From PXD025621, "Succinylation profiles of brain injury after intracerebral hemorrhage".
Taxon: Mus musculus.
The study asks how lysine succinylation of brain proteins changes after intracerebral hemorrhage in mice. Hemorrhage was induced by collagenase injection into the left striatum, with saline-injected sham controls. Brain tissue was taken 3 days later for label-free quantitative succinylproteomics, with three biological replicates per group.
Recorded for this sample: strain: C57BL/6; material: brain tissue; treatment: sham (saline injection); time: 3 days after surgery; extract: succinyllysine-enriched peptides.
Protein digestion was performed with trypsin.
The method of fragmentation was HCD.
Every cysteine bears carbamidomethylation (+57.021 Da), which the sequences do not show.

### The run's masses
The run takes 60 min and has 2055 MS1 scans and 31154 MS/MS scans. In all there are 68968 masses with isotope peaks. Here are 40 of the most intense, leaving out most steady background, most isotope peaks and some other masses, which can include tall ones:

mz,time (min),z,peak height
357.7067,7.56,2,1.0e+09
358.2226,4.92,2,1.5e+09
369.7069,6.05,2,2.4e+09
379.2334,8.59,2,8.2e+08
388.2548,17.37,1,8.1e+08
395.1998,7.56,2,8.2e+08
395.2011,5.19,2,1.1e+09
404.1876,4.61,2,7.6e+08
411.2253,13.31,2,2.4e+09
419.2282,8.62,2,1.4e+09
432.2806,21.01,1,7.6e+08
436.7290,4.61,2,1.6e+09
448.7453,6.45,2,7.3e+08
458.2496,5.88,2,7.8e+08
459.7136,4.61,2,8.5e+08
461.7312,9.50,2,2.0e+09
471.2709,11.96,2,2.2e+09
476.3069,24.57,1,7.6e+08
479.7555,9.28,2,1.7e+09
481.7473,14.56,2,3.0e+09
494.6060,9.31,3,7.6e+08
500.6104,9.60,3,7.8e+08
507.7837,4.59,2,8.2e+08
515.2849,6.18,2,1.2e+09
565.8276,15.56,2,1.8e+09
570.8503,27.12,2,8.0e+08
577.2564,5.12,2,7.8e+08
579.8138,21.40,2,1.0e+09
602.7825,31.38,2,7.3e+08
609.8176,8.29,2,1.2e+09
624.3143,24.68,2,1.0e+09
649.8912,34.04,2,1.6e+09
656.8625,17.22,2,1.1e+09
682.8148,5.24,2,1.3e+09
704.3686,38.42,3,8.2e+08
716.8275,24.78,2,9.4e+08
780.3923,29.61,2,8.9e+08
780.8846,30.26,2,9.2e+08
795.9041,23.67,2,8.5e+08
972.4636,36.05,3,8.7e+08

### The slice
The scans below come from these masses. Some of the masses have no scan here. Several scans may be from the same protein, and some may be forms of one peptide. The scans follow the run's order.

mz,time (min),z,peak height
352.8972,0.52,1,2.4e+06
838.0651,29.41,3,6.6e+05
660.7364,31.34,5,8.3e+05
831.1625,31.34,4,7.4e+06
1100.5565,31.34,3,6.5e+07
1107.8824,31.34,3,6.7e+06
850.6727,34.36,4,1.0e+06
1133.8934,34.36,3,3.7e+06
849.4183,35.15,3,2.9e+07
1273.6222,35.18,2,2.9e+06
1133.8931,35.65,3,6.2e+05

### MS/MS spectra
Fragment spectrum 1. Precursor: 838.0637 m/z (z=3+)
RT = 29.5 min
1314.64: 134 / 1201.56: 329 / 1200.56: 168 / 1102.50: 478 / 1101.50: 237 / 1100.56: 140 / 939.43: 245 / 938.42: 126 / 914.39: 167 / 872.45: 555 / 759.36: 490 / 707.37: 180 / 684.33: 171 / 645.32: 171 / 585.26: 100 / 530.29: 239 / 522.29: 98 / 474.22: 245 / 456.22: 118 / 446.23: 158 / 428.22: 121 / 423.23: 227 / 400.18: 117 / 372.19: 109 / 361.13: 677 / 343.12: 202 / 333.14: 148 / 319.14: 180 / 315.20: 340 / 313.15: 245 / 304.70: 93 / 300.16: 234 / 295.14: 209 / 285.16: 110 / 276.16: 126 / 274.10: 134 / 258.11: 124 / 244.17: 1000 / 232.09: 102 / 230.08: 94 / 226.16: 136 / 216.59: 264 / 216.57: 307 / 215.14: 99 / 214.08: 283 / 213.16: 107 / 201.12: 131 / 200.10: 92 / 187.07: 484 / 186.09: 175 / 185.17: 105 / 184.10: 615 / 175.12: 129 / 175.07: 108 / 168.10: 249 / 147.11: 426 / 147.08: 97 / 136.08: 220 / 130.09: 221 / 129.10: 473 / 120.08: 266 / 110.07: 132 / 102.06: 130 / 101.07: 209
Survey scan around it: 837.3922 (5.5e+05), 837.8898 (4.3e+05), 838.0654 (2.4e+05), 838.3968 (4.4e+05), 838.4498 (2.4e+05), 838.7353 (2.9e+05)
Fragment ions: 147.11 y1 +K | 244.17 y2 +P | 315.20 y3 +A | 530.29 y5 +SQ | 645.32 y6 +D | 759.36 y7 +N | 872.45 y8 +L | 1100.56 y9 +K(succ) | 914.39 b9 | 129.10 y1-H2O | 130.09 y1-NH3 | 226.16 y2-H2O | 428.22 y8-NH3++ | 258.11 internal GEA | 285.16 internal ANV | 295.14 internal PSQ-H2O | 300.16 internal LGE | 313.15 internal PSQ | 372.19 internal SANV | 400.18 internal PSQS | 585.26 internal PSQSAN | 101.07 Imm-Q | 102.06 Imm-E
Sequence: DDPSQSANVLGEAQK(succ)LNDSQAPK (confidence 90%)
Source protein: Immunoglobulin G-binding protein A (spa, P38507, Staphylococcus aureus), a common contaminant

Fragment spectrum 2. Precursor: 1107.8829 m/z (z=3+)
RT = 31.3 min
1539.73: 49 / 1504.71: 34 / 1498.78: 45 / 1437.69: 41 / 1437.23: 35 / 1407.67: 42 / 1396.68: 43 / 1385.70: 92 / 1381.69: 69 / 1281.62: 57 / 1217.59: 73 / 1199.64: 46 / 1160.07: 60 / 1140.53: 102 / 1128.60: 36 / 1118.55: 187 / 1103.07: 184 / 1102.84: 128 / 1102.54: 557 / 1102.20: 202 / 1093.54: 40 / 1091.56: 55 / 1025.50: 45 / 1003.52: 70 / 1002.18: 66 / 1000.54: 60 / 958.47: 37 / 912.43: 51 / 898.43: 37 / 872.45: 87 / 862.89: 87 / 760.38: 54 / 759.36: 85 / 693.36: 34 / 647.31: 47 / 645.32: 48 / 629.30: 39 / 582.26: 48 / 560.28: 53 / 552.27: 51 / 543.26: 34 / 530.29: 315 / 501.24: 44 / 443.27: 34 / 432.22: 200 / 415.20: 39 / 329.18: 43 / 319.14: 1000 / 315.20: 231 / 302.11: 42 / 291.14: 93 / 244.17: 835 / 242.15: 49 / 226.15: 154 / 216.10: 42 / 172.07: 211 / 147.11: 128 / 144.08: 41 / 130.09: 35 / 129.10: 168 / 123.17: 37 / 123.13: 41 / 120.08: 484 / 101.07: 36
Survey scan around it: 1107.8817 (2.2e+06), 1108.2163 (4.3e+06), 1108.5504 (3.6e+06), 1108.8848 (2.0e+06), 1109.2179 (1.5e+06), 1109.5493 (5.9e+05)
Compared with scan 1, this peptide measures about 809.46 Da heavier. The peaks in common include that scan's y1, y2, y3, y5, y6, y7 and y8.
Fragment ions: 147.11 y1 +K | 244.17 y2 +P | 315.20 y3 +A | 443.27 y4 +Q | 530.29 y5 +S | 645.32 y6 +D | 759.36 y7 +N | 872.45 y8 +L | 1000.54 y9 +K | 1128.60 y10 +Q | 1199.64 y11 +A | 1385.70 y13 +GE | 693.36 y13++ | 1498.78 y14 +L | 1091.56 y21++ | 1160.07 y22++ +D(na) | 1217.59 y23++ +D | 1281.62 y24++ +K | 1381.69 y26++ +SL | 172.07 b2 +NG | 319.14 b3 +F | 432.22 b4 +I | 560.28 b5 +Q | 647.31 b6 +S | 1003.52 b9 +LKD | 1140.53 b10 +D(na) | 862.89 b16++ | 912.43 b17++ +V | 1396.68 b26++ | 129.10 y1-H2O | 130.09 y1-NH3 | 226.15 y2-H2O | 302.11 b3-NH3 | 415.20 b4-NH3 | 543.26 b5-NH3 | 629.30 b6-H2O | 144.08 a2 | 291.14 a3 | 1102.20 parent-NH3+++ | 216.10 internal QS | 242.15 internal IQ | 329.18 internal IQS | 101.07 Imm-Q | 120.08 Imm-F | 1102.54 parent-NH3+++ M+1
Sequence: NGFIQSLKDDPSQSANVLGEAQKLNDSQAPK and a sodium ion in place of a proton (+21.982 Da), position not fixed by the fragments (confidence 90%)
Source protein: Immunoglobulin G-binding protein A (spa, P38507, Staphylococcus aureus), a common contaminant

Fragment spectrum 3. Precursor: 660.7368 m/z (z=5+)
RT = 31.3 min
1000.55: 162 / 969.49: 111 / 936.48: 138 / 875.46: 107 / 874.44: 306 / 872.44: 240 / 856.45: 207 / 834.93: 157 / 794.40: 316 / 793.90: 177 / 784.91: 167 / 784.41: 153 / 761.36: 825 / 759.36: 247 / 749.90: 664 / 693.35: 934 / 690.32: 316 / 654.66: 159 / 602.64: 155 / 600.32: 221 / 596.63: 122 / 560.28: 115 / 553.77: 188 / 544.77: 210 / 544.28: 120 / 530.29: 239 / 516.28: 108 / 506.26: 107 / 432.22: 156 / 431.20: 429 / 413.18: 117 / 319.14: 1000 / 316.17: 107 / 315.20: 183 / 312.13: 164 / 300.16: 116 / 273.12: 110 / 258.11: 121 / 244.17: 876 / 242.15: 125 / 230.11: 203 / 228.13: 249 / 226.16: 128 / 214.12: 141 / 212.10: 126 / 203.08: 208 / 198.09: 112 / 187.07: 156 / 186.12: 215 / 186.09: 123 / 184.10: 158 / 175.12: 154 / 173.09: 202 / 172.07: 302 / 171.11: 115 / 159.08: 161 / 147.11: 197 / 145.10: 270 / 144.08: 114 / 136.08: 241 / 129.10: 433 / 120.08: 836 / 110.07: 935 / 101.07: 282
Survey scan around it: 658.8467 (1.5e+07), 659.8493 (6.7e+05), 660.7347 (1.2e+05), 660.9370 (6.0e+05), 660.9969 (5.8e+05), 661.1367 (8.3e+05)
Compared with scan 2, this peptide measures about 21.98 Da lighter. The peaks in common include scan 2's y1, y2, y3, y5, y7, y8, y9 and y13++.
Fragment ions: 147.11 y1 +K | 244.17 y2 +P | 315.20 y3 +A | 530.29 y5 +SQ | 759.36 y7 +ND | 872.44 y8 +L | 1000.55 y9 +K | 600.32 y11++ +AQ | 693.35 y13++ +GE | 749.90 y14++ +L | 856.45 y16++ +NV | 172.07 b2 +NG | 319.14 b3 +F | 432.22 b4 +I | 560.28 b5 +Q | 129.10 y1-H2O | 226.16 y2-H2O | 144.08 a2 | 159.08 internal SA | 171.11 internal LG | 186.09 internal AN | 186.12 internal NV-CO | 187.07 internal GE | 214.12 internal NV | 228.13 internal LN | 242.15 internal IQ | 258.11 internal GEA | 273.12 internal SAN | 300.16 internal LGE | 101.07 Imm-Q | 120.08 Imm-F
Sequence: NGFIQSLKDDPSQSANVLGEAQKLNDSQAPK (confidence 99%)
Source protein: Immunoglobulin G-binding protein A (spa, P38507, Staphylococcus aureus), a common contaminant

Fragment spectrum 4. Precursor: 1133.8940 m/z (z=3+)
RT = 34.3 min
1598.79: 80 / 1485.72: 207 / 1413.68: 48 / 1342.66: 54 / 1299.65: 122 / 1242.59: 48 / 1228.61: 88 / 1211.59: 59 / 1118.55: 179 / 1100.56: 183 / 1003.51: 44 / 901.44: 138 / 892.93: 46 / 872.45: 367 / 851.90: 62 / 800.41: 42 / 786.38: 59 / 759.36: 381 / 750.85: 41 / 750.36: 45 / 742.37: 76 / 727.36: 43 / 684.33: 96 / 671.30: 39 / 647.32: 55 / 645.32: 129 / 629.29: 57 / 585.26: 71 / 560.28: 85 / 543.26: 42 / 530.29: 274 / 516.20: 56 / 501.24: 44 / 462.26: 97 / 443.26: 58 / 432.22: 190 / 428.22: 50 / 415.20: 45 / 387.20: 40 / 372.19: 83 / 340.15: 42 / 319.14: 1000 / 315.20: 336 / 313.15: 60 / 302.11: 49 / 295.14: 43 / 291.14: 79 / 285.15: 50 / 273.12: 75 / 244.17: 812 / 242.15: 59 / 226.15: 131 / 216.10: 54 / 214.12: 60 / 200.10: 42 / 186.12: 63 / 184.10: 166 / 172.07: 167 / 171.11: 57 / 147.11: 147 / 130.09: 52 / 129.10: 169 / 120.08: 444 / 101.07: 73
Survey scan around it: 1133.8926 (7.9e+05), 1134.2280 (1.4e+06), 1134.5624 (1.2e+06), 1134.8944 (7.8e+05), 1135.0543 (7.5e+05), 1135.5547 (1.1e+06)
Against scan 3, this peptide measures about 100.01 Da heavier. The peaks in common include that scan's b4, b5, y1, y2, y3, y5, y7 and y8. Shifted by that mass: that scan's y9 to 1100.56.
Fragment ions: 147.11 y1 +K | 244.17 y2 +P | 315.20 y3 +A | 443.26 y4 +Q | 530.29 y5 +S | 645.32 y6 +D | 759.36 y7 +N | 872.45 y8 +L | 1100.56 y9 +K(succ) | 1228.61 y10 +Q | 1299.65 y11 +A | 1485.72 y13 +GE | 1598.79 y14 +L | 172.07 b2 +NG | 319.14 b3 +F | 432.22 b4 +I | 560.28 b5 +Q | 647.32 b6 +S | 1003.51 b9 +LKD | 1118.55 b10 +D | 851.90 b16++ | 901.44 b17++ +V | 129.10 y1-H2O | 130.09 y1-NH3 | 226.15 y2-H2O | 428.22 y8-NH3++ | 1211.59 y10-NH3 | 302.11 b3-NH3 | 415.20 b4-NH3 | 543.26 b5-NH3 | 750.36 b14-H2O++ | 750.85 b14-NH3++ | 786.38 b15-NH3++ | 892.93 b17-NH3++ | 291.14 a3 | 171.11 internal LG | 186.12 internal NV-CO | 200.10 internal AQ | 214.12 internal NV | 216.10 internal QS | 242.15 internal IQ | 273.12 internal SAN | 285.15 internal ANV | 295.14 internal PSQ-H2O | 313.15 internal PSQ | 372.19 internal SANV | 585.26 internal PSQSAN | 101.07 Imm-Q | 120.08 Imm-F
Sequence: NGFIQSLKDDPSQSANVLGEAQK(succ)LNDSQAPK (confidence 99%)
Source protein: Immunoglobulin G-binding protein A (spa, P38507, Staphylococcus aureus), a common contaminant

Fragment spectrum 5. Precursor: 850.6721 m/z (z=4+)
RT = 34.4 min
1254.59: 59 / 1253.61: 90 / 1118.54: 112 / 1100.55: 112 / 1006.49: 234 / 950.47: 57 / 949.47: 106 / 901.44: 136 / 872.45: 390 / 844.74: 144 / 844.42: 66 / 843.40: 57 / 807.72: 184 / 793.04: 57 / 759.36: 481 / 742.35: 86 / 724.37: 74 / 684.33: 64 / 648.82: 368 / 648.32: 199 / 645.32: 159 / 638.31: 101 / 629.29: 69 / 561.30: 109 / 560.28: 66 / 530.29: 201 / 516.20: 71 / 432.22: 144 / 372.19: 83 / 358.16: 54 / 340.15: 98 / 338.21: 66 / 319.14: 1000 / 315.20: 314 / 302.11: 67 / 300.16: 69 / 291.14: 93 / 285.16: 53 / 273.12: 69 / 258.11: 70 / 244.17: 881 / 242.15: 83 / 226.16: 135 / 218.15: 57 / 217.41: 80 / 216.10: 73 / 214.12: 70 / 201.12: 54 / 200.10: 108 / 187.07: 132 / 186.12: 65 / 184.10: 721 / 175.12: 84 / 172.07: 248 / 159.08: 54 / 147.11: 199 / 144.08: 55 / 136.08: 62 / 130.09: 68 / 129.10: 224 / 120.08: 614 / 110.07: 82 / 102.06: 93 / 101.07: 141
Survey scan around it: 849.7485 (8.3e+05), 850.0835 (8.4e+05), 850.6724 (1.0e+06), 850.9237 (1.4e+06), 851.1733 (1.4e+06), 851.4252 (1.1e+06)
The same neutral mass as scan 4, at another charge and at about the same time. Recurring here: that scan's y1, y2, y3, y5, y6, y7, y8 and y9.
Fragment ions: 147.11 y1 +K | 244.17 y2 +P | 315.20 y3 +A | 530.29 y5 +SQ | 645.32 y6 +D | 759.36 y7 +N | 872.45 y8 +L | 1100.55 y9 +K(succ) | 172.07 b2 +NG | 319.14 b3 +F | 432.22 b4 +I | 560.28 b5 +Q | 1118.54 b10 | 901.44 b17++ | 129.10 y1-H2O | 130.09 y1-NH3 | 226.16 y2-H2O | 302.11 b3-NH3 | 843.40 b16-NH3++ | 949.47 b18-NH3++ | 144.08 a2 | 291.14 a3 | 159.08 internal SA | 186.12 internal NV-CO | 187.07 internal GE | 200.10 internal AQ | 201.12 internal SL | 214.12 internal NV | 216.10 internal QS | 242.15 internal IQ | 258.11 internal GEA | 273.12 internal SAN | 285.16 internal ANV | 300.16 internal LGE | 372.19 internal SANV | 101.07 Imm-Q | 102.06 Imm-E | 120.08 Imm-F
Sequence: NGFIQSLKDDPSQSANVLGEAQK(succ)LNDSQAPK (confidence 90%)
Source protein: Immunoglobulin G-binding protein A (spa, P38507, Staphylococcus aureus), a common contaminant

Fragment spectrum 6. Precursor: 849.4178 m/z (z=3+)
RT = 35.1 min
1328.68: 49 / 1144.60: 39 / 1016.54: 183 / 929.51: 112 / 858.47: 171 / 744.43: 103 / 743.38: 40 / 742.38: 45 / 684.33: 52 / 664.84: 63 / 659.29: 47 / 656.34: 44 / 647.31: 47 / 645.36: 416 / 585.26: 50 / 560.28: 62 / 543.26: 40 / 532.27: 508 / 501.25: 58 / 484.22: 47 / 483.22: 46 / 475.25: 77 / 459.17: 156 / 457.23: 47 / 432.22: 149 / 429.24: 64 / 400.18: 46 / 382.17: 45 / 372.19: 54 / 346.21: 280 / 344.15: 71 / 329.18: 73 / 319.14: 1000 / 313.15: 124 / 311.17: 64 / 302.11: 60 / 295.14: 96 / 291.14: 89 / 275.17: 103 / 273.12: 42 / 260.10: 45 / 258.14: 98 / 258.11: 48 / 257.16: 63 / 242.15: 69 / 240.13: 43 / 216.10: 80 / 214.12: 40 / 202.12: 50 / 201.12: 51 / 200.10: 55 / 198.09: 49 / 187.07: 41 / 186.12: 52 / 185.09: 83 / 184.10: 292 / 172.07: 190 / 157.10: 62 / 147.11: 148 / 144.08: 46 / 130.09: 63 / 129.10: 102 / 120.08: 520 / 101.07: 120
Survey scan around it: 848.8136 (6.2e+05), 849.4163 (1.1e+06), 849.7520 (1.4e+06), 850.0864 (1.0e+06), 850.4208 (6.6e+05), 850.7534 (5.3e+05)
Relative to scan 5, the neutral mass is about 853.43 Da lighter. Shared peaks include that scan's b2, b3, b4, b5 and y1.
Fragment ions: 147.11 y1 +K | 275.17 y2 +Q | 346.21 y3 +A | 475.25 y4 +E | 532.27 y5 +G | 645.36 y6 +L | 744.43 y7 +V | 858.47 y8 +N | 929.51 y9 +A | 1016.54 y10 +S | 1144.60 y11 +Q | 1328.68 y13 +PS | 664.84 y13++ | 172.07 b2 +NG | 319.14 b3 +F | 432.22 b4 +I | 560.28 b5 +Q | 647.31 b6 +S | 129.10 y1-H2O | 130.09 y1-NH3 | 257.16 y2-H2O | 258.14 y2-NH3 | 329.18 y3-NH3 | 656.34 y13-NH3++ | 302.11 b3-NH3 | 742.38 b7-H2O | 743.38 b7-NH3 | 144.08 a2 | 291.14 a3 | 157.10 internal PS-CO | 185.09 internal PS | 186.12 internal NV-CO | 187.07 internal GE | 198.09 internal QS-H2O | 200.10 internal AQ | 201.12 internal SL | 214.12 internal NV | 216.10 internal QS | 242.15 internal IQ | 258.11 internal GEA | 273.12 internal SAN | 295.14 internal PSQ-H2O | 313.15 internal PSQ | 344.15 internal K(succ)D | 372.19 internal SANV | 400.18 internal PSQS | 429.24 internal SLK(succ) | 457.23 internal LK(succ)D | 459.17 internal K(succ)DD | 585.26 internal PSQSAN | 101.07 Imm-Q | 120.08 Imm-F
Sequence: NGFIQSLK(succ)DDPSQSANVLGEAQK (confidence 99%)
Source protein: Immunoglobulin G-binding protein A (spa, P38507, Staphylococcus aureus), a common contaminant

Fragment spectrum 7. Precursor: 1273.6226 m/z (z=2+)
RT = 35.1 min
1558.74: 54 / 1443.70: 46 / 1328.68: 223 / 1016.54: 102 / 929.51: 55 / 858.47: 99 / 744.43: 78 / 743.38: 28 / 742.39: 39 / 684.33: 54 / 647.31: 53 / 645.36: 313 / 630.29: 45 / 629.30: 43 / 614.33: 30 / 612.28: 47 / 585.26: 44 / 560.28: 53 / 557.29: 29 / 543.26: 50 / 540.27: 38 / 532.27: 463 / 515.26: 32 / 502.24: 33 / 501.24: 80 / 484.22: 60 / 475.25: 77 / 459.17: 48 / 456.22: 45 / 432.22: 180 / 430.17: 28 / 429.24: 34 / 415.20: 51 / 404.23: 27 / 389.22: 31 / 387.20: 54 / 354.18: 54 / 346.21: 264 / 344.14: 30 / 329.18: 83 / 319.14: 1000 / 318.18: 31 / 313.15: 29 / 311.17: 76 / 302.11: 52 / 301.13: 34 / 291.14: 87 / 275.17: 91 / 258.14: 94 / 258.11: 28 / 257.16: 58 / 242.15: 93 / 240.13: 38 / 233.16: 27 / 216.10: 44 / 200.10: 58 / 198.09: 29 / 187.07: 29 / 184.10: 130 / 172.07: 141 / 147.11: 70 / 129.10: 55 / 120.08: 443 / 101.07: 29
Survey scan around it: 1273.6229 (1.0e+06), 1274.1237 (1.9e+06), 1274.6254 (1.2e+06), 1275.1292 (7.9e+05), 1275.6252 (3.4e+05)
The same neutral mass as scan 6, at another charge and at about the same time. The peaks in common include scan 6's y4, y5, y6, y7, y8, y9, y10 and y13.
Fragment ions: 147.11 y1 +K | 275.17 y2 +Q | 346.21 y3 +A | 475.25 y4 +E | 532.27 y5 +G | 645.36 y6 +L | 744.43 y7 +V | 858.47 y8 +N | 929.51 y9 +A | 1016.54 y10 +S | 1328.68 y13 +PSQ | 1443.70 y14 +D | 1558.74 y15 +D | 172.07 b2 +NG | 319.14 b3 +F | 432.22 b4 +I | 560.28 b5 +Q | 647.31 b6 +S | 129.10 y1-H2O | 257.16 y2-H2O | 258.14 y2-NH3 | 329.18 y3-NH3 | 301.13 b3-H2O | 302.11 b3-NH3 | 415.20 b4-NH3 | 543.26 b5-NH3 | 629.30 b6-H2O | 630.29 b6-NH3 | 742.39 b7-H2O | 743.38 b7-NH3 | 291.14 a3 | 404.23 a4 | 187.07 internal GE | 198.09 internal QS-H2O | 200.10 internal AQ | 216.10 internal QS | 242.15 internal IQ | 258.11 internal GEA | 313.15 internal PSQ | 318.18 internal GFI | 344.14 internal K(succ)D | 389.22 internal FIQ | 429.24 internal SLK(succ) | 459.17 internal K(succ)DD | 557.29 internal QSLK(succ) | 585.26 internal PSQSAN | 101.07 Imm-Q | 120.08 Imm-F
Sequence: NGFIQSLK(succ)DDPSQSANVLGEAQK (confidence 99%)
Source protein: Immunoglobulin G-binding protein A (spa, P38507, Staphylococcus aureus), a common contaminant

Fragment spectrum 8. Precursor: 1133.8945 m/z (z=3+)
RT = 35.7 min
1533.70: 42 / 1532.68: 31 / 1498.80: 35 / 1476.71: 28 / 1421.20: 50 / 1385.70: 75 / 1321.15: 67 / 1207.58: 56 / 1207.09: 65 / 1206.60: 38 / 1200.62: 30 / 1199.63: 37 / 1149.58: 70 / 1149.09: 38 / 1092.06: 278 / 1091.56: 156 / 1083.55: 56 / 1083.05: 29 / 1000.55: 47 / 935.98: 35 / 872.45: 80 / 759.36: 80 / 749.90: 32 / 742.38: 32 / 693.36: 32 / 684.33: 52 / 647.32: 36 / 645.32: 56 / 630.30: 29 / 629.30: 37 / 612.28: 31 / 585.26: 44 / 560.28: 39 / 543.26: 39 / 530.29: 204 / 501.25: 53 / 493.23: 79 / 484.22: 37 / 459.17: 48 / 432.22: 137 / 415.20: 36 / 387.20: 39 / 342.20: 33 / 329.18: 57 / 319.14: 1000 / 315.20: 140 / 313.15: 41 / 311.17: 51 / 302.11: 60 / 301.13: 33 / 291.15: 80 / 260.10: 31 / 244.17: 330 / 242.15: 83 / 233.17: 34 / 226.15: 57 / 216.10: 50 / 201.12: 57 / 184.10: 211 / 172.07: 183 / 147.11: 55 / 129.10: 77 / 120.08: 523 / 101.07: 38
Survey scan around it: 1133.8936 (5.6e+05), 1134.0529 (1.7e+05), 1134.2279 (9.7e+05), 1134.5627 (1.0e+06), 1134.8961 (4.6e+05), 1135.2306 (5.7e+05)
The same precursor as scan 4. A modification may sit on another residue here, which would move the fragments between the two sites. Shared peaks include that scan's b6, y1, y2, y3, y5, y6, y7 and y8.
Fragment ions: 147.11 y1 +K | 244.17 y2 +P | 315.20 y3 +A | 530.29 y5 +SQ | 645.32 y6 +D | 759.36 y7 +N | 872.45 y8 +L | 1000.55 y9 +K | 1199.63 y11 +AQ | 1385.70 y13 +GE | 693.36 y13++ | 1498.80 y14 +L | 749.90 y14++ | 1091.56 y21++ | 1206.60 y23++ +DD | 172.07 b2 +NG | 319.14 b3 +F | 432.22 b4 +I | 560.28 b5 +Q | 647.32 b6 +S | 1321.15 b24++ | 129.10 y1-H2O | 226.15 y2-H2O | 1083.05 y21-NH3++ | 301.13 b3-H2O | 302.11 b3-NH3 | 415.20 b4-NH3 | 543.26 b5-NH3 | 629.30 b6-H2O | 291.15 a3 | 201.12 internal SL | 216.10 internal QS | 242.15 internal IQ | 311.17 internal IQS-H2O | 313.15 internal PSQ | 329.18 internal IQS | 342.20 internal LK(succ) | 459.17 internal K(succ)DD | 585.26 internal PSQSAN | 101.07 Imm-Q | 120.08 Imm-F | 1083.55 y21-NH3++ M+1 | 1092.06 y21++ M+1 | 1207.09 y23++ M+1
Sequence: NGFIQSLK(succ)DDPSQSANVLGEAQKLNDSQAPK (confidence 99%)
Source protein: Immunoglobulin G-binding protein A (spa, P38507, Staphylococcus aureus), a common contaminant

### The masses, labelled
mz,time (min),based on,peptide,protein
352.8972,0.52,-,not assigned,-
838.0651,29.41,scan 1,DDPSQSANVLGEAQK(succ)LNDSQAPK,"spa of Staphylococcus aureus, a contaminant"
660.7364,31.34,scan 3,NGFIQSLKDDPSQSANVLGEAQKLNDSQAPK,"spa of Staphylococcus aureus, a contaminant"
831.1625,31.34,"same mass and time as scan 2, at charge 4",NGFIQSLKDDPSQSANVLGEAQKLNDSQAPK with a sodium ion in place of a proton (+21.982 Da); the site is not settled,"spa of Staphylococcus aureus, a contaminant"
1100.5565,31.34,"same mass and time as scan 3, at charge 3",NGFIQSLKDDPSQSANVLGEAQKLNDSQAPK,"spa of Staphylococcus aureus, a contaminant"
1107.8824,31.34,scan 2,"NGFIQSLKDDPSQSANVLGEAQKLNDSQAPK and a sodium ion in place of a proton (+21.982 Da), position not fixed by the fragments","spa of Staphylococcus aureus, a contaminant"
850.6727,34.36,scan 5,NGFIQSLKDDPSQSANVLGEAQK(succ)LNDSQAPK,"spa of Staphylococcus aureus, a contaminant"
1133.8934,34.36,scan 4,NGFIQSLKDDPSQSANVLGEAQK(succ)LNDSQAPK,"spa of Staphylococcus aureus, a contaminant"
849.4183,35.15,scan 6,NGFIQSLK(succ)DDPSQSANVLGEAQK,"spa of Staphylococcus aureus, a contaminant"
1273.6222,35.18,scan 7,NGFIQSLK(succ)DDPSQSANVLGEAQK,"spa of Staphylococcus aureus, a contaminant"
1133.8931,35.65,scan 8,NGFIQSLK(succ)DDPSQSANVLGEAQKLNDSQAPK,"spa of Staphylococcus aureus, a contaminant"

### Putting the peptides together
- Scans 1, 2, 3, 4, 5, 6, 7 and 8: 3 peptides of Immunoglobulin G-binding protein A (spa, P38507, Staphylococcus aureus), a common contaminant. These scans cover residues 62-92 of its 508 residues.